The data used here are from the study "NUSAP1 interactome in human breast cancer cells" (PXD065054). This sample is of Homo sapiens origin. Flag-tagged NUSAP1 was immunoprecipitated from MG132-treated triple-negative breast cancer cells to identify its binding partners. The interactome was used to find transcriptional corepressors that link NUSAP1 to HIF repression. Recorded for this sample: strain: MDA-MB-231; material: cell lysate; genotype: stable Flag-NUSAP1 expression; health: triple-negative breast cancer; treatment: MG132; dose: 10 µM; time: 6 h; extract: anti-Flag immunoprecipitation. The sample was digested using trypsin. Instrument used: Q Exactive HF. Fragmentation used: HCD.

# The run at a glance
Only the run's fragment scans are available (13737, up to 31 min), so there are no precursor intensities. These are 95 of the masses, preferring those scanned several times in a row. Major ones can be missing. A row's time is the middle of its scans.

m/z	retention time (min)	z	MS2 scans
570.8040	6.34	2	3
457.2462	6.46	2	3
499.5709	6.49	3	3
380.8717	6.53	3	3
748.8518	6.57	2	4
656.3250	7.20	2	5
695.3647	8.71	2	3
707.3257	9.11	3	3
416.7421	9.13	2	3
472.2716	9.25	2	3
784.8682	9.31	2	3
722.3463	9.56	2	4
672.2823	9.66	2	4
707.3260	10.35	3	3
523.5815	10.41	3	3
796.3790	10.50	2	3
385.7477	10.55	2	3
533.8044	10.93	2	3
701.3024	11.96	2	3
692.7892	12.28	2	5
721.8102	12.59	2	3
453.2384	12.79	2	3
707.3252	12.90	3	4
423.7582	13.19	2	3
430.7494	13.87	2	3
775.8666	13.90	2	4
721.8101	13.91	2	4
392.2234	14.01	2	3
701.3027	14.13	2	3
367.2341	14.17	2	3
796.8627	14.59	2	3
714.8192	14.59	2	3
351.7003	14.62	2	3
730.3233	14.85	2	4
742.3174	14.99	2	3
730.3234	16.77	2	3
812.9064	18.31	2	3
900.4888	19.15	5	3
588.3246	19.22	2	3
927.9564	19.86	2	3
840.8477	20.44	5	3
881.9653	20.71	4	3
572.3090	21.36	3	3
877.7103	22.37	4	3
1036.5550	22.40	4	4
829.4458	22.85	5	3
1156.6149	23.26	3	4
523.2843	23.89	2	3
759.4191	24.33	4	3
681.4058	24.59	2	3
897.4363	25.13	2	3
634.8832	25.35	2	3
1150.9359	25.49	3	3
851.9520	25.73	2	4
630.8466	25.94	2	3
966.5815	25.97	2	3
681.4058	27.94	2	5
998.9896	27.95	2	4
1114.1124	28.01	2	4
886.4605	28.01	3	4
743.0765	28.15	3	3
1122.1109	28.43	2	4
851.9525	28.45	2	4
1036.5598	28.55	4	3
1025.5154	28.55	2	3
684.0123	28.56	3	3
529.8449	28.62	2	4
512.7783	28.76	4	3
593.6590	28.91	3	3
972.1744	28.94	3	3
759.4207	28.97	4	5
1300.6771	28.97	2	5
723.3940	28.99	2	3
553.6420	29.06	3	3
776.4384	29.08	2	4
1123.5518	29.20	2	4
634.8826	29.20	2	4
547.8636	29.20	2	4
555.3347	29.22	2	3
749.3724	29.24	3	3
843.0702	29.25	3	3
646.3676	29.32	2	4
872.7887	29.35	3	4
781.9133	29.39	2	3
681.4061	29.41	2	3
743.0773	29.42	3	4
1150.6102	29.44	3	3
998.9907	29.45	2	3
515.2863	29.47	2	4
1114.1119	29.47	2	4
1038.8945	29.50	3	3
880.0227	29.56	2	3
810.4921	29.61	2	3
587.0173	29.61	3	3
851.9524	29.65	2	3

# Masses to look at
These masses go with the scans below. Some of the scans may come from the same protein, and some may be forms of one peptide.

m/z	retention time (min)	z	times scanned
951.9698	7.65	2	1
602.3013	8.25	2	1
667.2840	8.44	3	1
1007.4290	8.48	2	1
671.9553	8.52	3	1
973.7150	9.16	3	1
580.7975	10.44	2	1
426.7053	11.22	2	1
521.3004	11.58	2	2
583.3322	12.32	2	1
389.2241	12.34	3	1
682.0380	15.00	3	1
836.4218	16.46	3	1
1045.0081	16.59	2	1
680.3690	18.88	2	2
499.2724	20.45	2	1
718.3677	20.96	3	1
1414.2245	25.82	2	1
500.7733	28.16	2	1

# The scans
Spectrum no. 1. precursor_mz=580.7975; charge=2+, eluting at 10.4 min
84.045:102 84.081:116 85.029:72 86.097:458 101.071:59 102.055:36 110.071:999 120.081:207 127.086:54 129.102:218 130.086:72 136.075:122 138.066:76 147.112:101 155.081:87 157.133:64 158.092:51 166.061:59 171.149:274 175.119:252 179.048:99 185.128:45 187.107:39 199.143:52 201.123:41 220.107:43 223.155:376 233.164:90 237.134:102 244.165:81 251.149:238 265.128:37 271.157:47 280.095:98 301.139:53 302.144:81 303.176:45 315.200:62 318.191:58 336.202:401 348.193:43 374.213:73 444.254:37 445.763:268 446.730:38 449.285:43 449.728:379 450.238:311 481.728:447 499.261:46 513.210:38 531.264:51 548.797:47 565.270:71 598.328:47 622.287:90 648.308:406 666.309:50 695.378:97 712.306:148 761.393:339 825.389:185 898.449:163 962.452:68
Leading candidate: VVHIM(+15.99)DFQR
Estimated confidence: 0.99
From: Matrin-3 (MATR3, P43243)
Matched peaks:
84.045 102 Imm-Q-NH3
84.081 116 ?
85.029 72 ?
86.097 458 Imm-L/I
101.071 59 Imm-Q
102.055 36 ?
110.071 999 Imm-H
120.081 207 Imm-F
127.086 54 ?
129.102 218 ?
130.086 72 ?
136.075 122 ?
138.066 76 ?
147.112 101 ?
155.081 87 ?
157.133 64 ?
158.092 51 y(1)-NH3
166.061 59 ?
171.149 274 a(2)
175.119 252 y(1)
179.048 99 ?
185.128 45 ?
187.107 39 ?
199.143 52 b(2)
201.123 41 ?
220.107 43 ?
223.155 376 int. HI-CO
233.164 90 ?
237.134 102 int. VH
244.165 81 ?
251.149 238 int. HI
265.128 37 ?
271.157 47 ?
280.095 98 ?
301.139 53 ?
302.144 81 ?
303.176 45 y(2)
315.200 62 ?
318.191 58 b(3)-H2O
336.202 401 b(3)
348.193 43 ?
374.213 73 ?
444.254 37 ?
445.763 268 ?
446.730 38 ?
449.285 43 b(4)
449.728 379 y(7)-CH4SO++
450.238 311 ?
481.728 447 y(7)++
499.261 46 y(8)-CH4SO++
513.210 38 int. HIM(+15.99)D
531.264 51 y(8)++
548.797 47 p-CH4SO++
565.270 71 y(4)
598.328 47 ?
622.287 90 ?
648.308 406 y(5)-CH4SO
666.309 50 ?
695.378 97 ?
712.306 148 y(5)
761.393 339 y(6)-CH4SO
825.389 185 y(6)
898.449 163 y(7)-CH4SO
962.452 68 y(7)

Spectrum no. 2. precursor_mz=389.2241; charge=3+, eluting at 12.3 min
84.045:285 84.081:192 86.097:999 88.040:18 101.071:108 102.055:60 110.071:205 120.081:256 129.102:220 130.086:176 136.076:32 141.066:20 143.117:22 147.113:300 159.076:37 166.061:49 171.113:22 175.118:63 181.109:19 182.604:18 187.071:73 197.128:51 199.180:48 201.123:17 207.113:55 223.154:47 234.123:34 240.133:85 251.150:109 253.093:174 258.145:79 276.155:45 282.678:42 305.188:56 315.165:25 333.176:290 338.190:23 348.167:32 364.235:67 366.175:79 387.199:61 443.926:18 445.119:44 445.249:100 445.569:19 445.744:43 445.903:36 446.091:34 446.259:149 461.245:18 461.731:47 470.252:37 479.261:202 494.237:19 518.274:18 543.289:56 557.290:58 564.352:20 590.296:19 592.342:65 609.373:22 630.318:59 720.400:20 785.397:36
Leading candidate: LLHDLQIGEK
Estimated confidence: 0.99
From: RNA-binding protein 25 (RBM25, P49756)
Matched peaks:
84.045 285 Imm-E-H2O
84.081 192 Imm-K-NH3
86.097 999 Imm-L/I
88.040 18 Imm-D
101.071 108 Imm-Q
102.055 60 Imm-E
110.071 205 Imm-H
120.081 256 ?
129.102 220 y(1)-H2O
130.086 176 y(1)-NH3
136.076 32 ?
141.066 20 ?
143.117 22 int. IG-CO
147.113 300 y(1)
159.076 37 int. GE-CO
166.061 49 ?
171.113 22 int. IG
175.118 63 ?
181.109 19 ?
182.604 18 ?
187.071 73 int. GE
197.128 51 ?
199.180 48 a(2)
201.123 17 ?
207.113 55 ?
223.154 47 int. LH-CO
234.123 34 ?
240.133 85 b(4)++
251.150 109 int. LH
253.093 174 int. HD
258.145 79 y(2)-H2O
276.155 45 y(2)
282.678 42 ?
305.188 56 ?
315.165 25 y(3)-H2O
333.176 290 y(3)
338.190 23 ?
348.167 32 ?
364.235 67 b(3)
366.175 79 int. LHD
387.199 61 ?
443.926 18 ?
445.119 44 ?
445.249 100 ?
445.569 19 ?
445.744 43 ?
445.903 36 ?
446.091 34 ?
446.259 149 y(4)
461.245 18 b(4)-H2O
461.731 47 y(8)-NH3++
470.252 37 y(8)++
479.261 202 b(4)
494.237 19 int. HDLQ
518.274 18 y(9)-NH3++
543.289 56 ?
557.290 58 y(5)-NH3
564.352 20 a(5)
590.296 19 ?
592.342 65 b(5)
609.373 22 ?
630.318 59 ?
720.400 20 b(6)
785.397 36 y(7)-NH3

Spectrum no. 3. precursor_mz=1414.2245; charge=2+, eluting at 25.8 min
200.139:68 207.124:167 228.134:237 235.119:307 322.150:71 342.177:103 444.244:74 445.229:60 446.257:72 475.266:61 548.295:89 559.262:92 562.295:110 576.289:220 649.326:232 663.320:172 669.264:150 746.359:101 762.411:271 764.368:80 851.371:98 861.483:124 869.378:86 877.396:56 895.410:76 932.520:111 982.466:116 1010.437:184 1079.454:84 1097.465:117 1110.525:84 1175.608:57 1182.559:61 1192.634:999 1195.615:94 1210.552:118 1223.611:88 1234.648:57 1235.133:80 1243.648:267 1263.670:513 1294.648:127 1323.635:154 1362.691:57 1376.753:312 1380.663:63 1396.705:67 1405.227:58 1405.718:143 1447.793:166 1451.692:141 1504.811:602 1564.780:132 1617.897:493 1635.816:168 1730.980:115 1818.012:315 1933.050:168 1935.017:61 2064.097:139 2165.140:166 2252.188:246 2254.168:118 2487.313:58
Leading candidate: NLNPHSTMDSILGALAPYAVLSSSNVR
Estimated confidence: 0.99
From: RNA-binding protein 10 (RBM10, P98175)
Matched peaks:
200.139 68 a(2)
207.124 167 int. PH-CO
228.134 237 b(2)
235.119 307 int. PH
322.150 71 int. PHS
342.177 103 b(3)
444.244 74 ?
445.229 60 ?
446.257 72 ?
475.266 61 y(4)
548.295 89 a(5)
559.262 92 b(5)-NH3
562.295 110 y(5)
576.289 220 b(5)
649.326 232 y(6)
663.320 172 b(6)
669.264 150 int. PHSTMD
746.359 101 b(7)-H2O
762.411 271 y(7)
764.368 80 b(7)
851.371 98 ?
861.483 124 y(8)
869.378 86 ?
877.396 56 b(8)-H2O
895.410 76 b(8)
932.520 111 y(9)
982.466 116 ?
1010.437 184 b(9)
1079.454 84 b(10)-H2O
1097.465 117 b(10)
1110.525 84 ?
1175.608 57 y(11)-NH3
1182.559 61 a(11)
1192.634 999 y(11)
1195.615 94 ?
1210.552 118 b(11)
1223.611 88 ?
1234.648 57 ?
1235.133 80 y(24)-NH3++
1243.648 267 y(24)++
1263.670 513 y(12)
1294.648 127 ?
1323.635 154 b(12)
1362.691 57 ?
1376.753 312 y(13)
1380.663 63 b(13)
1396.705 67 ?
1405.227 58 p-H2O++
1405.718 143 p-NH3++
1447.793 166 y(14)
1451.692 141 b(14)
1504.811 602 y(15)
1564.780 132 b(15)
1617.897 493 y(16)
1635.816 168 b(16)
1730.980 115 y(17)
1818.012 315 y(18)
1933.050 168 y(19)
1935.017 61 ?
2064.097 139 y(20)
2165.140 166 y(21)
2252.188 246 ?
2254.168 118 ?
2487.313 58 ?

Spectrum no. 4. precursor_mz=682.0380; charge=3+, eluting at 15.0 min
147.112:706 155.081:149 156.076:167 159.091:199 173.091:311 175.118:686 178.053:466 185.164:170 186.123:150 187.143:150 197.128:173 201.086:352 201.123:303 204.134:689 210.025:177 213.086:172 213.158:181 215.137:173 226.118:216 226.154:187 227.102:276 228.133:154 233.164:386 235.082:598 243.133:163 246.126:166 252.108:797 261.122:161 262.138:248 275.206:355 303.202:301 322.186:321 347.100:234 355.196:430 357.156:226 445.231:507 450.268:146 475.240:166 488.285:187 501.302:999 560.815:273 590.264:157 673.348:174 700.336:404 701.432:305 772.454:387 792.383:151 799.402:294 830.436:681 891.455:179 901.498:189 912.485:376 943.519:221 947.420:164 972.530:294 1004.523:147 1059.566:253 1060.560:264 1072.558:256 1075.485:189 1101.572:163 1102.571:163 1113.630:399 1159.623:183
Leading candidate: KPYVLNDLEAEASLPEKK
Estimated confidence: 0.99
From: Nucleolar protein 16 (NOP16, Q9Y3C1)
Matched peaks:
147.112 706 y(1)
155.081 149 ?
156.076 167 ?
159.091 199 ?
173.091 311 ?
175.118 686 ?
178.053 466 ?
185.164 170 ?
186.123 150 ?
187.143 150 ?
197.128 173 ?
201.086 352 ?
201.123 303 ?
204.134 689 ?
210.025 177 ?
213.086 172 ?
213.158 181 ?
215.137 173 ?
226.118 216 ?
226.154 187 b(2)
227.102 276 ?
228.133 154 ?
233.164 386 ?
235.082 598 ?
243.133 163 ?
246.126 166 ?
252.108 797 ?
261.122 161 ?
262.138 248 ?
275.206 355 y(2)
303.202 301 ?
322.186 321 ?
347.100 234 ?
355.196 430 int. PEK
357.156 226 ?
445.231 507 ?
450.268 146 ?
475.240 166 ?
488.285 187 b(4)
501.302 999 y(4)
560.815 273 ?
590.264 157 ?
673.348 174 ?
700.336 404 ?
701.432 305 ?
772.454 387 y(7)
792.383 151 ?
799.402 294 ?
830.436 681 b(7)
891.455 179 ?
901.498 189 y(8)
912.485 376 ?
943.519 221 b(8)
947.420 164 ?
972.530 294 y(9)
1004.523 147 ?
1059.566 253 ?
1060.560 264 ?
1072.558 256 b(9)
1075.485 189 ?
1101.572 163 y(10)
1102.571 163 y(10) M+1
1113.630 399 ?
1159.623 183 ?

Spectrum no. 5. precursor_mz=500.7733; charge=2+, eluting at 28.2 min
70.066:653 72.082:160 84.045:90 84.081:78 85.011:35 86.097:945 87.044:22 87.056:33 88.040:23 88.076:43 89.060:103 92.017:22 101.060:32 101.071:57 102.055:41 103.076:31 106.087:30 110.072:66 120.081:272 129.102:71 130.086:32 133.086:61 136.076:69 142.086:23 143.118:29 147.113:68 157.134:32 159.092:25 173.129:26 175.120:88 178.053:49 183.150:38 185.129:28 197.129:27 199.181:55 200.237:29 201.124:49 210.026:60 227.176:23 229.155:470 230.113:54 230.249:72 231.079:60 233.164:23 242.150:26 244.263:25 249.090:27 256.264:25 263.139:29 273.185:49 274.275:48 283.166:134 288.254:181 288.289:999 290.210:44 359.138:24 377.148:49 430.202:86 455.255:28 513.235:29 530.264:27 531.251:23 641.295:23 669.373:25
Leading candidate: none found

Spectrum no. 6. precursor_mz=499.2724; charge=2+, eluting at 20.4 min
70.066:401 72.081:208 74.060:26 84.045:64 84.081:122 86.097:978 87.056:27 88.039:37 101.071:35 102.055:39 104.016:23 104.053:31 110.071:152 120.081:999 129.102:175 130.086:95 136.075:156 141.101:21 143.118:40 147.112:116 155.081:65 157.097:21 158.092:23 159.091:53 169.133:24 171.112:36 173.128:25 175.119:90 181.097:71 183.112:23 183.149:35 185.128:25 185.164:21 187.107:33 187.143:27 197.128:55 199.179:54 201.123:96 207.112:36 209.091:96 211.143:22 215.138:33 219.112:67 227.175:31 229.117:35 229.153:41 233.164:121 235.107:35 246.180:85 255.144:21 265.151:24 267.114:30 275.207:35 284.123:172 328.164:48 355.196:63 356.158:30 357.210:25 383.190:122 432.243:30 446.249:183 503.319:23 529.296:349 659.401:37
Leading candidate: (-17.03)-QPFLPGEVK
Estimated confidence: 0.99
From: Cyclin-dependent kinase 11B (CDK11B, P21127) (or a close relative)
Matched peaks:
70.066 401 Imm-P
72.081 208 Imm-V
74.060 26 ?
84.045 64 a(1)
84.081 122 Imm-K-NH3
86.097 978 Imm-L/I
87.056 27 ?
88.039 37 ?
101.071 35 Imm-Q
102.055 39 Imm-E
104.016 23 ?
104.053 31 ?
110.071 152 ?
120.081 999 Imm-F
129.102 175 y(1)-H2O
130.086 95 y(1)-NH3
136.075 156 ?
141.101 21 ?
143.118 40 ?
147.112 116 y(1)
155.081 65 int. PG
157.097 21 ?
158.092 23 ?
159.091 53 ?
169.133 24 ?
171.112 36 ?
173.128 25 ?
175.119 90 ?
181.097 71 a(2)
183.112 23 ?
183.149 35 int. LP-CO
185.128 25 ?
185.164 21 ?
187.107 33 ?
187.143 27 ?
197.128 55 ?
199.179 54 ?
201.123 96 int. EV-CO
207.112 36 ?
209.091 96 b(2)
211.143 22 int. LP
215.138 33 ?
219.112 67 ?
227.175 31 ?
229.117 35 int. EV
229.153 41 y(2)-NH3
233.164 121 ?
235.107 35 ?
246.180 85 y(2)
255.144 21 ?
265.151 24 y(5)++
267.114 30 ?
275.207 35 ?
284.123 172 int. PGE
328.164 48 a(3)
355.196 63 ?
356.158 30 b(3)
357.210 25 y(3)-H2O
383.190 122 int. PGEV
432.243 30 y(4)
446.249 183 ?
503.319 23 ?
529.296 349 y(5)
659.401 37 ?

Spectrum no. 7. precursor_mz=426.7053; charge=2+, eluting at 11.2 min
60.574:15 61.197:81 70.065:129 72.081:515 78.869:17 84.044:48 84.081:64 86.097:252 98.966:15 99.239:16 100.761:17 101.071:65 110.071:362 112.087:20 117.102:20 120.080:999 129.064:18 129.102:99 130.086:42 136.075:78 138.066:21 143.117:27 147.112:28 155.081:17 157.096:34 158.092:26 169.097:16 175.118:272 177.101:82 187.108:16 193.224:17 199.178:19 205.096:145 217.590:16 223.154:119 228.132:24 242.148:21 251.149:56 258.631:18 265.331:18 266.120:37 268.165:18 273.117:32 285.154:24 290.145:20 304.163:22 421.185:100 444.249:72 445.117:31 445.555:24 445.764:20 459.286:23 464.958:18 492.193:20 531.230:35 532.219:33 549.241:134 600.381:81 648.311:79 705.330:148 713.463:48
Leading candidate: FGVQMDR
Estimated confidence: 0.99
From: Src substrate cortactin (CTTN, Q14247)
Matched peaks:
60.574 15 ?
61.197 81 ?
70.065 129 ?
72.081 515 Imm-V
78.869 17 ?
84.044 48 Imm-Q-NH3
84.081 64 ?
86.097 252 ?
98.966 15 ?
99.239 16 ?
100.761 17 ?
101.071 65 Imm-Q
110.071 362 ?
112.087 20 Imm-R-NH3
117.102 20 ?
120.080 999 Imm-F
129.064 18 ?
129.102 99 int. GV-CO
130.086 42 ?
136.075 78 ?
138.066 21 ?
143.117 27 ?
147.112 28 ?
155.081 17 ?
157.096 34 int. GV
158.092 26 y(1)-NH3
169.097 16 ?
175.118 272 y(1)
177.101 82 a(2)
187.108 16 ?
193.224 17 ?
199.178 19 ?
205.096 145 b(2)
217.590 16 ?
223.154 119 ?
228.132 24 int. VQ
242.148 21 ?
251.149 56 ?
258.631 18 ?
265.331 18 ?
266.120 37 y(4)-H2O++
268.165 18 ?
273.117 32 y(2)-NH3
285.154 24 int. GVQ
290.145 20 y(2)
304.163 22 b(3)
421.185 100 y(3)
444.249 72 ?
445.117 31 ?
445.555 24 ?
445.764 20 ?
459.286 23 ?
464.958 18 ?
492.193 20 ?
531.230 35 y(4)-H2O
532.219 33 y(4)-NH3
549.241 134 y(4)
600.381 81 ?
648.311 79 y(5)
705.330 148 y(6)
713.463 48 ?

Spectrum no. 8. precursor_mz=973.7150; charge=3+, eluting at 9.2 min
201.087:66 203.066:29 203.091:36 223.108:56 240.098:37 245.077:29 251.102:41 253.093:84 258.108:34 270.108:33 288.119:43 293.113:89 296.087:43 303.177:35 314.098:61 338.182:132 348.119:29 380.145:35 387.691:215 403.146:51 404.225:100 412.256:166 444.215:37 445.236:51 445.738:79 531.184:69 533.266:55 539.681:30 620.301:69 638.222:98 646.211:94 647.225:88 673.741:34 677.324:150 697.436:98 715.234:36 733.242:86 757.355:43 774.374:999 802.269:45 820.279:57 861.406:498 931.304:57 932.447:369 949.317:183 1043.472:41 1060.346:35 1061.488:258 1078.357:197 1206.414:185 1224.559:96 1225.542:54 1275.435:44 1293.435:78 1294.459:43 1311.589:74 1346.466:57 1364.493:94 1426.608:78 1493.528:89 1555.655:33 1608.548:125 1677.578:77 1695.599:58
Leading candidate: HDYDDSSEEQSAEDSYEASPGSETQR
Estimated confidence: 0.99
From: RNA-binding protein 10 (RBM10, P98175)
Matched peaks:
201.087 66 int. AE
203.066 29 int. DS
203.091 36 ?
223.108 56 int. SY-CO
240.098 37 int. EQ-H2O
245.077 29 int. ED
251.102 41 int. SY
253.093 84 b(2)
258.108 34 int. EQ
270.108 33 int. SAE-H2O
288.119 43 int. SAE
293.113 89 int. YE
296.087 43 ?
303.177 35 y(2)
314.098 61 ?
338.182 132 ?
348.119 29 ?
380.145 35 int. SYE
387.691 215 y(7)++
403.146 51 int. SAED
404.225 100 y(3)
412.256 166 ?
444.215 37 ?
445.236 51 ?
445.738 79 ?
531.184 69 b(4)
533.266 55 y(4)
539.681 30 b(9)++
620.301 69 y(5)
638.222 98 b(11)-H2O++
646.211 94 b(5)
647.225 88 b(11)++
673.741 34 b(12)-H2O++
677.324 150 y(6)
697.436 98 ?
715.234 36 b(6)-H2O
733.242 86 b(6)
757.355 43 y(7)-NH3
774.374 999 y(7)
802.269 45 b(7)-H2O
820.279 57 b(7)
861.406 498 y(8)
931.304 57 b(8)-H2O
932.447 369 y(9)
949.317 183 b(8)
1043.472 41 y(10)-H2O
1060.346 35 b(9)-H2O
1061.488 258 y(10)
1078.357 197 b(9)
1206.414 185 b(10)
1224.559 96 y(11)
1225.542 54 ?
1275.435 44 b(11)-H2O
1293.435 78 b(11)
1294.459 43 ?
1311.589 74 y(12)
1346.466 57 b(12)-H2O
1364.493 94 b(12)
1426.608 78 y(13)
1493.528 89 b(13)
1555.655 33 y(14)
1608.548 125 b(14)
1677.578 77 b(15)-H2O
1695.599 58 b(15)

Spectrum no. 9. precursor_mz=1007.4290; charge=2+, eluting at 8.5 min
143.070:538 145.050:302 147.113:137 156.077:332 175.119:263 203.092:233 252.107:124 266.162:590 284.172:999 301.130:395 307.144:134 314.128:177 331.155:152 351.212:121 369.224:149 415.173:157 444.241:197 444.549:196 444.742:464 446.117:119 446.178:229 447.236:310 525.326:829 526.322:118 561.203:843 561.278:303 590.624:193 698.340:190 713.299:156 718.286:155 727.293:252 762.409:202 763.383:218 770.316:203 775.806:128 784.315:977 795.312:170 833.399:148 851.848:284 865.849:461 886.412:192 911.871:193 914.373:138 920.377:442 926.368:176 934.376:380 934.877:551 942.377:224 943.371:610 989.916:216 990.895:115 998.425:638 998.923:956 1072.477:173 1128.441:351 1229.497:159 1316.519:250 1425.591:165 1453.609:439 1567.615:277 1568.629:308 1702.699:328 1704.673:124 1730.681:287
Leading candidate: C(+57.02)R(+14.02)DDSFFGETSHNYHK
Estimated confidence: 0.85
From: Matrin-3 (MATR3, P43243)
Matched peaks:
143.070 538 ?
145.050 302 ?
147.113 137 y(1)
156.077 332 ?
175.119 263 ?
203.092 233 ?
252.107 124 int. HN
266.162 590 y(2)-H2O
284.172 999 y(2)
301.130 395 int. YH
307.144 134 ?
314.128 177 b(2)-NH3
331.155 152 b(2)
351.212 121 ?
369.224 149 ?
415.173 157 int. HNY
444.241 197 ?
444.549 196 ?
444.742 464 ?
446.117 119 ?
446.178 229 b(3)
447.236 310 y(3)
525.326 829 ?
526.322 118 ?
561.203 843 b(4)
561.278 303 y(4)
590.624 193 ?
698.340 190 y(5)
713.299 156 ?
718.286 155 b(12)-H2O++
727.293 252 b(12)++
762.409 202 ?
763.383 218 ?
770.316 203 ?
775.806 128 b(13)-NH3++
784.315 977 b(13)++
795.312 170 b(6)
833.399 148 ?
851.848 284 ?
865.849 461 b(14)++
886.412 192 y(7)
911.871 193 ?
914.373 138 ?
920.377 442 ?
926.368 176 ?
934.376 380 b(15)++
934.877 551 b(15)++ M+1
942.377 224 b(7)
943.371 610 ?
989.916 216 ?
990.895 115 ?
998.425 638 p-H2O++
998.923 956 p-NH3++
1072.477 173 y(9)
1128.441 351 b(9)
1229.497 159 b(10)
1316.519 250 b(11)
1425.591 165 ?
1453.609 439 ?
1567.615 277 b(13)
1568.629 308 b(13) M+1
1702.699 328 a(14)
1704.673 124 ?
1730.681 287 b(14)

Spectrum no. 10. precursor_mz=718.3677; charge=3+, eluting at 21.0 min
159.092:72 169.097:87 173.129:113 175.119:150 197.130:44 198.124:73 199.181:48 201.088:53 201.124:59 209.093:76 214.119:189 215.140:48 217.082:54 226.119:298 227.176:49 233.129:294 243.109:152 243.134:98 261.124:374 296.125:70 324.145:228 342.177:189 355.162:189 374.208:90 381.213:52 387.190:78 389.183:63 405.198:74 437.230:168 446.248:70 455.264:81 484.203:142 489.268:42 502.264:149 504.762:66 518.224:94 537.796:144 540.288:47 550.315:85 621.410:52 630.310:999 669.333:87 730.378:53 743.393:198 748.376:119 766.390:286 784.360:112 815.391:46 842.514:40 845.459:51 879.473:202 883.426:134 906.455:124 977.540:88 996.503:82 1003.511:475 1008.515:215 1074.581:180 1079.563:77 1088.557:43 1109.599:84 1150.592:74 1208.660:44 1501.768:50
Leading candidate: WHLLSELEAAPYLPQEEK
Estimated confidence: 0.99
From: General transcription factor 3C polypeptide 2 (GTF3C2, Q8WUA4)
Matched peaks:
159.092 72 Imm-W
169.097 87 int. AP
173.129 113 int. LS-CO
175.119 150 ?
197.130 44 ?
198.124 73 int. PQ-CO
199.181 48 int. LL-CO
201.088 53 int. EA
201.124 59 int. LS
209.093 76 ?
214.119 189 ?
215.140 48 int. EL-CO
217.082 54 int. SE
226.119 298 int. PQ
227.176 49 int. LL
233.129 294 int. PY-CO
243.109 152 ?
243.134 98 int. EL
261.124 374 int. PY
296.125 70 ?
324.145 228 b(2)
342.177 189 ?
355.162 189 int. PQE
374.208 90 int. PYL
381.213 52 ?
387.190 78 y(3)-H2O
389.183 63 ?
405.198 74 y(3)
437.230 168 b(3)
446.248 70 ?
455.264 81 ?
484.203 142 int. PQEE
489.268 42 ?
502.264 149 y(8)++
504.762 66 b(8)++
518.224 94 ?
537.796 144 ?
540.288 47 ?
550.315 85 b(4)
621.410 52 ?
630.310 999 y(5)
669.333 87 ?
730.378 53 ?
743.393 198 y(6)
748.376 119 b(6)-H2O
766.390 286 b(6)
784.360 112 ?
815.391 46 ?
842.514 40 ?
845.459 51 ?
879.473 202 b(7)
883.426 134 ?
906.455 124 y(7)
977.540 88 ?
996.503 82 ?
1003.511 475 y(8)
1008.515 215 b(8)
1074.581 180 ?
1079.563 77 b(9)
1088.557 43 ?
1109.599 84 ?
1150.592 74 b(10)
1208.660 44 ?
1501.768 50 ?

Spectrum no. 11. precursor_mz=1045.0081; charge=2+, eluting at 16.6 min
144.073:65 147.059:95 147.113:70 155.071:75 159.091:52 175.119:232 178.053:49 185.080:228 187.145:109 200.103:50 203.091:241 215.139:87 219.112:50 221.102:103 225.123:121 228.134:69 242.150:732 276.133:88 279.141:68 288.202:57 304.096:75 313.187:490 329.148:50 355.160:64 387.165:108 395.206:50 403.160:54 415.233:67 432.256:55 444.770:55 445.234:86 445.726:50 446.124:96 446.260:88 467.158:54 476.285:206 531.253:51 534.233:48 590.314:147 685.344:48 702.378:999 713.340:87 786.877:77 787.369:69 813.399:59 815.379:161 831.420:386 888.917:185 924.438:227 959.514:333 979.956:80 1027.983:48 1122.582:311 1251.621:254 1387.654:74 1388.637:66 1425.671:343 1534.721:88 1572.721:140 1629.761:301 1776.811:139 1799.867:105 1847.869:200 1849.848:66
Leading candidate: LQAFGFC(+71.04)EYKEPESTLR
Estimated confidence: 0.90
From: RNA-binding protein 25 (RBM25, P49756)
Matched peaks:
144.073 65 ?
147.059 95 ?
147.113 70 ?
155.071 75 ?
159.091 52 ?
175.119 232 y(1)
178.053 49 ?
185.080 228 ?
187.145 109 int. TL-CO
200.103 50 int. QA
203.091 241 ?
215.139 87 int. TL
219.112 50 int. AF
221.102 103 ?
225.123 121 b(2)-NH3
228.134 69 ?
242.150 732 b(2)
276.133 88 int. AFG
279.141 68 ?
288.202 57 y(2)
304.096 75 int. C(+71.04)E
313.187 490 b(3)
329.148 50 ?
355.160 64 ?
387.165 108 ?
395.206 50 ?
403.160 54 ?
415.233 67 ?
432.256 55 ?
444.770 55 ?
445.234 86 ?
445.726 50 ?
446.124 96 ?
446.260 88 ?
467.158 54 int. C(+71.04)EY
476.285 206 y(4)
531.253 51 ?
534.233 48 ?
590.314 147 ?
685.344 48 y(6)-NH3
702.378 999 y(6)
713.340 87 y(11)++
786.877 77 y(12)++
787.369 69 ?
813.399 59 y(7)-H2O
815.379 161 y(13)++
831.420 386 y(7)
888.917 185 y(14)++
924.438 227 y(15)++
959.514 333 y(8)
979.956 80 y(16)-NH3++
1027.983 48 ?
1122.582 311 y(9)
1251.621 254 y(10)
1387.654 74 b(11)
1388.637 66 ?
1425.671 343 y(11)
1534.721 88 ?
1572.721 140 y(12)
1629.761 301 y(13)
1776.811 139 y(14)
1799.867 105 ?
1847.869 200 y(15)
1849.848 66 ?

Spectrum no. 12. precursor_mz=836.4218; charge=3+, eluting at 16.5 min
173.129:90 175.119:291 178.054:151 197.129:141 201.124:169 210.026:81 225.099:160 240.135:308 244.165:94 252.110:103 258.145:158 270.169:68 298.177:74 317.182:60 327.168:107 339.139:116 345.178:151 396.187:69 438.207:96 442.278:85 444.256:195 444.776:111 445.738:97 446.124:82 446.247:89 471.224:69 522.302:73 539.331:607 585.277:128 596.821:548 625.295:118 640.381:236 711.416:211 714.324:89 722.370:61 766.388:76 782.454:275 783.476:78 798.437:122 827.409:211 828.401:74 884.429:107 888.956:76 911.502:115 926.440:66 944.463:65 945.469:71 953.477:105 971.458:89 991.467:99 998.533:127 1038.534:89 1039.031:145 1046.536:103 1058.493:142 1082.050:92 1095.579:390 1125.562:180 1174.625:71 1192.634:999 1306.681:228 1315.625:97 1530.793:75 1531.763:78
Leading candidate: GSISSGLEFVSHNPPSEAATPPVAR
Estimated confidence: 0.99
From: Ataxin-2 (ATXN2, Q99700)
Matched peaks:
173.129 90 int. SI-CO
175.119 291 y(1)
178.054 151 ?
197.129 141 int. PV
201.124 169 int. SI
210.026 81 ?
225.099 160 int. SH
240.135 308 b(3)-H2O
244.165 94 ?
252.110 103 int. HN
258.145 158 b(3)
270.169 68 y(5)++
298.177 74 ?
317.182 60 a(4)
327.168 107 b(4)-H2O
339.139 116 ?
345.178 151 b(4)
396.187 69 int. NPPS
438.207 96 int. VSHN
442.278 85 y(4)
444.256 195 ?
444.776 111 ?
445.738 97 ?
446.124 82 ?
446.247 89 ?
471.224 69 b(6)-H2O
522.302 73 y(5)-NH3
539.331 607 y(5)
585.277 128 ?
596.821 548 y(12)++
625.295 118 ?
640.381 236 y(6)
711.416 211 y(7)
714.324 89 ?
722.370 61 y(14)++
766.388 76 ?
782.454 275 y(8)
783.476 78 ?
798.437 122 ?
827.409 211 ?
828.401 74 ?
884.429 107 ?
888.956 76 y(17)++
911.502 115 y(9)
926.440 66 ?
944.463 65 y(18)-H2O++
945.469 71 ?
953.477 105 y(18)++
971.458 89 ?
991.467 99 ?
998.533 127 y(10)
1038.534 89 y(20)++
1039.031 145 y(20)++ M+1
1046.536 103 ?
1058.493 142 ?
1082.050 92 y(21)++
1095.579 390 y(11)
1125.562 180 y(22)++
1174.625 71 y(12)-H2O
1192.634 999 y(12)
1306.681 228 y(13)
1315.625 97 b(13)
1530.793 75 ?
1531.763 78 ?

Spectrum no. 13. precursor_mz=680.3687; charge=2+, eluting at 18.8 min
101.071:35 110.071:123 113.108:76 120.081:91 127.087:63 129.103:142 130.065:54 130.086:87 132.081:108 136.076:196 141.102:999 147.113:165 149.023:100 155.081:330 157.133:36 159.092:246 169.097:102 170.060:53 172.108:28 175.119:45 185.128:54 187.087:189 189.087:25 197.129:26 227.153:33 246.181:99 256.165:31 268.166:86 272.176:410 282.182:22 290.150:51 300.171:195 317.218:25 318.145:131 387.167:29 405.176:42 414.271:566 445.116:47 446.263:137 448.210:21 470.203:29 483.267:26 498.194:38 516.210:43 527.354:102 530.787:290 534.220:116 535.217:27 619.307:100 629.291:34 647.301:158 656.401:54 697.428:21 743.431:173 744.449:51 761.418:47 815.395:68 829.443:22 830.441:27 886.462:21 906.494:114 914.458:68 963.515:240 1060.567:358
Leading candidate: IWPGYSELPAVK
Estimated confidence: 0.99
From: Cyclin-dependent kinase 11B (CDK11B, P21127)
Matched peaks:
101.071 35 ?
110.071 123 ?
113.108 76 ?
120.081 91 ?
127.087 63 int. PG-CO
129.103 142 y(1)-H2O
130.065 54 ?
130.086 87 y(1)-NH3
132.081 108 ?
136.076 196 Imm-Y
141.102 999 int. PA-CO
147.113 165 y(1)
149.023 100 ?
155.081 330 int. PG
157.133 36 ?
159.092 246 Imm-W
169.097 102 int. PA
170.060 53 ?
172.108 28 ?
175.119 45 ?
185.128 54 ?
187.087 189 ?
189.087 25 ?
197.129 26 ?
227.153 33 ?
246.181 99 y(2)
256.165 31 ?
268.166 86 int. PAV
272.176 410 a(2)
282.182 22 int. LPA
290.150 51 ?
300.171 195 b(2)
317.218 25 y(3)
318.145 131 int. PGY
387.167 29 ?
405.176 42 int. PGYS
414.271 566 y(4)
445.116 47 ?
446.263 137 ?
448.210 21 ?
470.203 29 ?
483.267 26 ?
498.194 38 ?
516.210 43 ?
527.354 102 y(5)
530.787 290 y(10)++
534.220 116 int. PGYSE
535.217 27 ?
619.307 100 ?
629.291 34 ?
647.301 158 int. PGYSEL
656.401 54 y(6)
697.428 21 ?
743.431 173 y(7)
744.449 51 ?
761.418 47 ?
815.395 68 ?
829.443 22 ?
830.441 27 ?
886.462 21 ?
906.494 114 y(8)
914.458 68 ?
963.515 240 y(9)
1060.567 358 y(10)

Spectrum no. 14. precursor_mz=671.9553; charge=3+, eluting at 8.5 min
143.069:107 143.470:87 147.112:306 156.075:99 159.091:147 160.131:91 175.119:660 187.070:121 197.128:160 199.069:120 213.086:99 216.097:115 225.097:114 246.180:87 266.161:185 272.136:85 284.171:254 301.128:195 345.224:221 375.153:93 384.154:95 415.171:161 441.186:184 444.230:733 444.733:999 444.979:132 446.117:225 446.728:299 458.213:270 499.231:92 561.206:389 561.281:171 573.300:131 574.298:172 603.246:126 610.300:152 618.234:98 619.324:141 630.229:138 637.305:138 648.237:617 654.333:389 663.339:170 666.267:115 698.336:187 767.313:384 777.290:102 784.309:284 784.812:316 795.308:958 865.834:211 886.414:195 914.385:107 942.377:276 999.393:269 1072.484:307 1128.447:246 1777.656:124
Leading candidate: C(+57.02)RDD(+14.02)SFFGETSHNYHK
Estimated confidence: 0.35
Also possible: C(+57.02)RD(+14.02)DSFFGETSHNYHK - 0.35; C(+57.02)R(+14.02)DDSFFGETSHNYHK - 0.20
Too few site-determining ions to place the modification firmly.
From: Matrin-3 (MATR3, P43243)
Matched peaks under the best match:
143.069 107 ?
143.470 87 ?
147.112 306 y(1)
156.075 99 ?
159.091 147 ?
160.131 91 ?
175.119 660 ?
187.070 121 ?
197.128 160 ?
199.069 120 ?
213.086 99 ?
216.097 115 ?
225.097 114 ?
246.180 87 ?
266.161 185 y(2)-H2O
272.136 85 ?
284.171 254 y(2)
301.128 195 ?
345.224 221 ?
375.153 93 int. GETS
384.154 95 ?
415.171 161 int. HNY
441.186 184 ?
444.230 733 ?
444.733 999 ?
444.979 132 ?
446.117 225 ?
446.728 299 ?
458.213 270 ?
499.231 92 y(8)-H2O++
561.206 389 b(4)
561.281 171 y(4)
573.300 131 ?
574.298 172 ?
603.246 126 ?
610.300 152 ?
618.234 98 ?
619.324 141 ?
630.229 138 b(5)-H2O
637.305 138 ?
648.237 617 b(5)
654.333 389 ?
663.339 170 ?
666.267 115 p-NH3+++
698.336 187 y(5)
767.313 384 a(6)
777.290 102 b(6)-H2O
784.309 284 b(13)++
784.812 316 b(13)++ M+1
795.308 958 b(6)
865.834 211 b(14)++
886.414 195 y(7)
914.385 107 a(7)
942.377 276 b(7)
999.393 269 b(8)
1072.484 307 y(9)
1128.447 246 b(9)
1777.656 124 ?

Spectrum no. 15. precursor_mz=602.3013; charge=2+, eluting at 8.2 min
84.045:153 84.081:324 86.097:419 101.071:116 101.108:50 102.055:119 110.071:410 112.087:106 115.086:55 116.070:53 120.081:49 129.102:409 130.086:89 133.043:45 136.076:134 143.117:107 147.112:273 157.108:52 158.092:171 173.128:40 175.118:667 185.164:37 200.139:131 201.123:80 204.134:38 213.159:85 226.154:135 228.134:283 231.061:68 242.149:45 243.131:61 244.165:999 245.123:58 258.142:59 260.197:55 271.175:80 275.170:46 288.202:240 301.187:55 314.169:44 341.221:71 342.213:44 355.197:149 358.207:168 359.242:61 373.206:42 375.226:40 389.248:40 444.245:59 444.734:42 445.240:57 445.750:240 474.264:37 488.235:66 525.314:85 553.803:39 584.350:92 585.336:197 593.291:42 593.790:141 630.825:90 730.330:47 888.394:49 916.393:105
Leading candidate: RDSLEEGELR
Estimated confidence: 0.90
From: Cyclin-dependent kinase 11B (CDK11B, P21127) (or a close relative)
Matched peaks:
84.045 153 Imm-E-H2O
84.081 324 ?
86.097 419 Imm-L/I
101.071 116 ?
101.108 50 ?
102.055 119 Imm-E
110.071 410 ?
112.087 106 Imm-R-NH3
115.086 55 ?
116.070 53 ?
120.081 49 ?
129.102 409 ?
130.086 89 ?
133.043 45 ?
136.076 134 ?
143.117 107 ?
147.112 273 ?
157.108 52 y(1)-H2O
158.092 171 y(1)-NH3
173.128 40 ?
175.118 667 y(1)
185.164 37 ?
200.139 131 ?
201.123 80 ?
204.134 38 ?
213.159 85 ?
226.154 135 ?
228.134 283 ?
231.061 68 ?
242.149 45 ?
243.131 61 ?
244.165 999 ?
245.123 58 ?
258.142 59 ?
260.197 55 ?
271.175 80 y(2)-NH3
275.170 46 ?
288.202 240 y(2)
301.187 55 ?
314.169 44 ?
341.221 71 ?
342.213 44 ?
355.197 149 ?
358.207 168 ?
359.242 61 ?
373.206 42 ?
375.226 40 ?
389.248 40 ?
444.245 59 ?
444.734 42 ?
445.240 57 ?
445.750 240 ?
474.264 37 y(4)
488.235 66 ?
525.314 85 ?
553.803 39 ?
584.350 92 ?
585.336 197 ?
593.291 42 p-H2O++
593.790 141 p-NH3++
630.825 90 ?
730.330 47 b(6)
888.394 49 ?
916.393 105 b(8)

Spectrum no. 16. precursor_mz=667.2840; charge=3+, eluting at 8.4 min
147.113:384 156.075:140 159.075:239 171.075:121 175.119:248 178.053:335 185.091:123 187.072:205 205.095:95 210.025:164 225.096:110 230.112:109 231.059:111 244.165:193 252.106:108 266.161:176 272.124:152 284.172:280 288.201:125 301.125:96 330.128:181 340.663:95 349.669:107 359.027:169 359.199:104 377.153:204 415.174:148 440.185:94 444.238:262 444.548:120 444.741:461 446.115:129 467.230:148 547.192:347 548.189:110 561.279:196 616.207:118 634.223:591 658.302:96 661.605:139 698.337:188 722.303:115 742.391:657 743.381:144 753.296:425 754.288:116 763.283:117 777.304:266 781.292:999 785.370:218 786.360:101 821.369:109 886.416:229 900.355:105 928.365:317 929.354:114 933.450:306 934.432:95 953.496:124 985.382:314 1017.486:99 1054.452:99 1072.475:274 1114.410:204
Relative to scan 9, the neutral mass is about 14.01 Da lighter. Recurring here: scan 9's y(1), y(2), y(4), y(5), y(7) and y(9). Moved by the same mass, divided by the ion's charge: that scan's b(4) to 547.192, b(6) to 781.292, b(7) to 928.365, b(9) to 1114.410, b(13)++ to 777.304.
Leading candidate: C(+57.02)RDDSFFGETSHNYHK
Estimated confidence: 0.99
From: Matrin-3 (MATR3, P43243)
Matched peaks:
147.113 384 y(1)
156.075 140 ?
159.075 239 b(2)++
171.075 121 ?
175.119 248 ?
178.053 335 ?
185.091 123 ?
187.072 205 int. GE
205.095 95 int. FG
210.025 164 ?
225.096 110 int. SH
230.112 109 ?
231.059 111 int. DD
244.165 193 ?
252.106 108 int. HN
266.161 176 y(2)-H2O
272.124 152 ?
284.172 280 y(2)
288.201 125 ?
301.125 96 ?
330.128 181 ?
340.663 95 ?
349.669 107 y(5)++
359.027 169 ?
359.199 104 ?
377.153 204 ?
415.174 148 int. HNY
440.185 94 int. TSHN
444.238 262 ?
444.548 120 ?
444.741 461 ?
446.115 129 ?
467.230 148 ?
547.192 347 b(4)
548.189 110 ?
561.279 196 y(4)
616.207 118 b(5)-H2O
634.223 591 b(5)
658.302 96 ?
661.605 139 p-NH3+++
698.337 188 y(5)
722.303 115 ?
742.391 657 ?
743.381 144 ?
753.296 425 a(6)
754.288 116 ?
763.283 117 b(6)-H2O
777.304 266 b(13)++
781.292 999 b(6)
785.370 218 y(6)
786.360 101 ?
821.369 109 ?
886.416 229 y(7)
900.355 105 ?
928.365 317 b(7)
929.354 114 ?
933.450 306 ?
934.432 95 ?
953.496 124 ?
985.382 314 b(8)
1017.486 99 ?
1054.452 99 y(9)-H2O
1072.475 274 y(9)
1114.410 204 b(9)

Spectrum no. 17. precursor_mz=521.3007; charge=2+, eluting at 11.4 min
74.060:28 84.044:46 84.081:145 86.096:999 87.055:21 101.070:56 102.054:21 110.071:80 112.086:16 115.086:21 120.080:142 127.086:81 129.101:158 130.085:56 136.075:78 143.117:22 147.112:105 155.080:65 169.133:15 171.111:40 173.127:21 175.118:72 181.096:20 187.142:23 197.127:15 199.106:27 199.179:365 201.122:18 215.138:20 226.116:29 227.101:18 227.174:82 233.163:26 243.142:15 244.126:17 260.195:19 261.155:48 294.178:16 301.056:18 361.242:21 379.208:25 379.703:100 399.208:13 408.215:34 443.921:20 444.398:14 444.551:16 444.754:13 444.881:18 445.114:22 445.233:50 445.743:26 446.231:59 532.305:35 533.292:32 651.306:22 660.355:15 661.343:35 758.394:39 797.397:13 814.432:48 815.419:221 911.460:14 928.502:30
Leading candidate: LLGDASLQPK
Estimated confidence: 0.85
From: Coiled-coil domain-containing protein 17 (CCDC17, Q96LX7)
Matched peaks:
74.060 28 ?
84.044 46 Imm-Q-NH3
84.081 145 Imm-K-NH3
86.096 999 Imm-L/I
87.055 21 ?
101.070 56 Imm-Q
102.054 21 ?
110.071 80 ?
112.086 16 ?
115.086 21 ?
120.080 142 ?
127.086 81 ?
129.101 158 y(1)-H2O
130.085 56 y(1)-NH3
136.075 78 ?
143.117 22 int. LG-CO
147.112 105 y(1)
155.080 65 ?
169.133 15 ?
171.111 40 int. LG
173.127 21 int. SL-CO
175.118 72 ?
181.096 20 ?
187.142 23 ?
197.127 15 ?
199.106 27 ?
199.179 365 a(2)
201.122 18 int. SL
215.138 20 ?
226.116 29 int. QP
227.101 18 ?
227.174 82 b(2)
233.163 26 ?
243.142 15 ?
244.126 17 ?
260.195 19 ?
261.155 48 ?
294.178 16 ?
301.056 18 ?
361.242 21 ?
379.208 25 ?
379.703 100 y(7)++
399.208 13 y(8)-H2O++
408.215 34 y(8)++
443.921 20 ?
444.398 14 ?
444.551 16 ?
444.754 13 ?
444.881 18 ?
445.114 22 ?
445.233 50 ?
445.743 26 ?
446.231 59 ?
532.305 35 ?
533.292 32 ?
651.306 22 ?
660.355 15 ?
661.343 35 ?
758.394 39 y(7)
797.397 13 ?
814.432 48 ?
815.419 221 y(8)
911.460 14 ?
928.502 30 y(9)

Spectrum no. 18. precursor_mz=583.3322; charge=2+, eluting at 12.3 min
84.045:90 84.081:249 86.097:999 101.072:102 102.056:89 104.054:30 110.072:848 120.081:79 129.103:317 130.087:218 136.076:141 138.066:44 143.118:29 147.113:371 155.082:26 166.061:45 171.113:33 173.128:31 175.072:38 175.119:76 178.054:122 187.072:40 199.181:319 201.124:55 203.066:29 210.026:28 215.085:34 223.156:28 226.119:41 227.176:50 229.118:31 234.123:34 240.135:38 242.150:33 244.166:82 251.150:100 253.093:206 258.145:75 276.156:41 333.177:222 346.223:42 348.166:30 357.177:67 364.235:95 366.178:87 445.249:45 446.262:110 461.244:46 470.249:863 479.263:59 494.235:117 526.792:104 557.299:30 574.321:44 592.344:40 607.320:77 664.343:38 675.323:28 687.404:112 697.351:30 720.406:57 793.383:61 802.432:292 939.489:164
Same neutral mass as scan 2, in a different charge state and at about the same time. Shared peaks include that scan's b(4), b(5), b(6), y(1), y(2), y(3), y(4) and y(8)++.
Leading candidate: LLHDLQIGEK
Estimated confidence: 0.99
From: RNA-binding protein 25 (RBM25, P49756)
Matched peaks:
84.045 90 Imm-E-H2O
84.081 249 Imm-K-NH3
86.097 999 Imm-L/I
101.072 102 Imm-Q
102.056 89 Imm-E
104.054 30 ?
110.072 848 Imm-H
120.081 79 ?
129.103 317 y(1)-H2O
130.087 218 y(1)-NH3
136.076 141 ?
138.066 44 ?
143.118 29 int. IG-CO
147.113 371 y(1)
155.082 26 ?
166.061 45 ?
171.113 33 int. IG
173.128 31 ?
175.072 38 ?
175.119 76 ?
178.054 122 ?
187.072 40 int. GE
199.181 319 a(2)
201.124 55 int. DL-CO
203.066 29 ?
210.026 28 ?
215.085 34 ?
223.156 28 int. LH-CO
226.119 41 ?
227.176 50 b(2)
229.118 31 int. DL
234.123 34 ?
240.135 38 ?
242.150 33 int. LQ
244.166 82 ?
251.150 100 int. LH
253.093 206 int. HD
258.145 75 y(2)-H2O
276.156 41 y(2)
333.177 222 y(3)
346.223 42 b(3)-H2O
348.166 30 ?
357.177 67 int. DLQ
364.235 95 b(3)
366.178 87 int. LHD
445.249 45 ?
446.262 110 y(4)
461.244 46 ?
470.249 863 y(8)++
479.263 59 b(4)
494.235 117 int. HDLQ
526.792 104 y(9)++
557.299 30 y(5)-NH3
574.321 44 y(5)
592.344 40 b(5)
607.320 77 ?
664.343 38 ?
675.323 28 ?
687.404 112 y(6)
697.351 30 ?
720.406 57 b(6)
793.383 61 ?
802.432 292 y(7)
939.489 164 y(8)

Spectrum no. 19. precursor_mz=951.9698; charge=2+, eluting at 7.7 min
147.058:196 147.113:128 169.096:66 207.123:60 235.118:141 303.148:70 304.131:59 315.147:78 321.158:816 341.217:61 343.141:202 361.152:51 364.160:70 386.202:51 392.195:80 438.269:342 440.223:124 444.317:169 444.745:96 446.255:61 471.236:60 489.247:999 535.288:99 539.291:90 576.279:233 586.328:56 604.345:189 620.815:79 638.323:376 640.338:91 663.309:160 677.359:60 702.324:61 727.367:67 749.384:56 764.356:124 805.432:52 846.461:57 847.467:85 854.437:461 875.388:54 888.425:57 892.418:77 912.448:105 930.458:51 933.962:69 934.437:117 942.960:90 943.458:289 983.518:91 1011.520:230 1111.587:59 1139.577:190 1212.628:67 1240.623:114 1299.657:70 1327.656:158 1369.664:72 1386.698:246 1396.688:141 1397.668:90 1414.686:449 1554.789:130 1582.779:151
Leading candidate: RGPEVTSQGVQTSSPAC(+71.04)K
Estimated confidence: 0.90
From: Ataxin-2 (ATXN2, Q99700)
Matched peaks:
147.058 196 ?
147.113 128 y(1)
169.096 66 int. PA
207.123 60 ?
235.118 141 ?
303.148 70 y(2)-H2O
304.131 59 y(2)-NH3
315.147 78 ?
321.158 816 y(2)
341.217 61 ?
343.141 202 int. PAC(+71.04)
361.152 51 ?
364.160 70 ?
386.202 51 int. GVQT
392.195 80 y(3)
438.269 342 ?
440.223 124 b(4)
444.317 169 ?
444.745 96 ?
446.255 61 ?
471.236 60 y(4)-H2O
489.247 999 y(4)
535.288 99 ?
539.291 90 b(5)
576.279 233 y(5)
586.328 56 ?
604.345 189 ?
620.815 79 b(12)++
638.323 376 ?
640.338 91 b(6)
663.309 160 y(6)
677.359 60 ?
702.324 61 ?
727.367 67 b(7)
749.384 56 ?
764.356 124 y(7)
805.432 52 ?
846.461 57 ?
847.467 85 ?
854.437 461 ?
875.388 54 y(8)-NH3
888.425 57 ?
892.418 77 y(8)
912.448 105 b(9)
930.458 51 ?
933.962 69 ?
934.437 117 ?
942.960 90 p-H2O++
943.458 289 p-NH3++
983.518 91 a(10)
1011.520 230 b(10)
1111.587 59 a(11)
1139.577 190 b(11)
1212.628 67 a(12)
1240.623 114 b(12)
1299.657 70 a(13)
1327.656 158 b(13)
1369.664 72 ?
1386.698 246 a(14)
1396.688 141 b(14)-H2O
1397.668 90 b(14)-NH3
1414.686 449 b(14)
1554.789 130 a(16)
1582.779 151 b(16)

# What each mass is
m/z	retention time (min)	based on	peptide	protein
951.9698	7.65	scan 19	RGPEVTSQGVQTSSPAC(+71.04)K	ATXN2
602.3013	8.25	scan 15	RDSLEEGELR	CDK11B (or a close relative)
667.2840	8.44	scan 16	C(+57.02)RDDSFFGETSHNYHK	MATR3
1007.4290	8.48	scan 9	C(+57.02)R(+14.02)DDSFFGETSHNYHK	MATR3
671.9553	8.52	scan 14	C(+57.02)RDD(+14.02)SFFGETSHNYHK (site uncertain)	MATR3
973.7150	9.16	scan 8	HDYDDSSEEQSAEDSYEASPGSETQR	RBM10
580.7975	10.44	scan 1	VVHIM(+15.99)DFQR	MATR3
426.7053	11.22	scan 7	FGVQMDR	CTTN
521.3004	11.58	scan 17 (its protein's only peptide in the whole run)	LLGDASLQPK	CCDC17 (rests on one peptide)
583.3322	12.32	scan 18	LLHDLQIGEK	RBM25
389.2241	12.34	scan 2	LLHDLQIGEK	RBM25
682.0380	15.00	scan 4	KPYVLNDLEAEASLPEKK	NOP16
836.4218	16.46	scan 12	GSISSGLEFVSHNPPSEAATPPVAR	ATXN2
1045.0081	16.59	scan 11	LQAFGFC(+71.04)EYKEPESTLR	RBM25
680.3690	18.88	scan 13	IWPGYSELPAVK	CDK11B
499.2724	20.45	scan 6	(-17.03)-QPFLPGEVK	CDK11B (or a close relative)
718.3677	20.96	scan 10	WHLLSELEAAPYLPQEEK	GTF3C2
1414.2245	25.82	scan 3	NLNPHSTMDSILGALAPYAVLSSSNVR	RBM10
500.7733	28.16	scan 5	unlabelled	-

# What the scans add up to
- Scans 1, 9, 14 and 16: 2 peptides of Matrin-3 (MATR3, P43243). These scans cover residues 230-245 and 399-407 of its 847 residues.
- Scans 2, 11 and 18: 2 peptides of RNA-binding protein 25 (RBM25, P49756). These scans cover residues 126-142 and 146-155 of its 843 residues.
- Scans 3 and 8: 2 peptides of RNA-binding protein 10 (RBM10, P98175). These scans cover residues 55-80 and 306-332 of its 930 residues.
- Scans 6, 13 and 15: 3 peptides of Cyclin-dependent kinase 11B (CDK11B, P21127). These scans cover residues 45-54, 532-540 and 661-672 of its 795 residues. 2 of the peptides could also come from a close relative.
- Scans 12 and 19: 2 peptides of Ataxin-2 (ATXN2, Q99700). These scans cover residues 641-665 and 876-893 of its 1313 residues.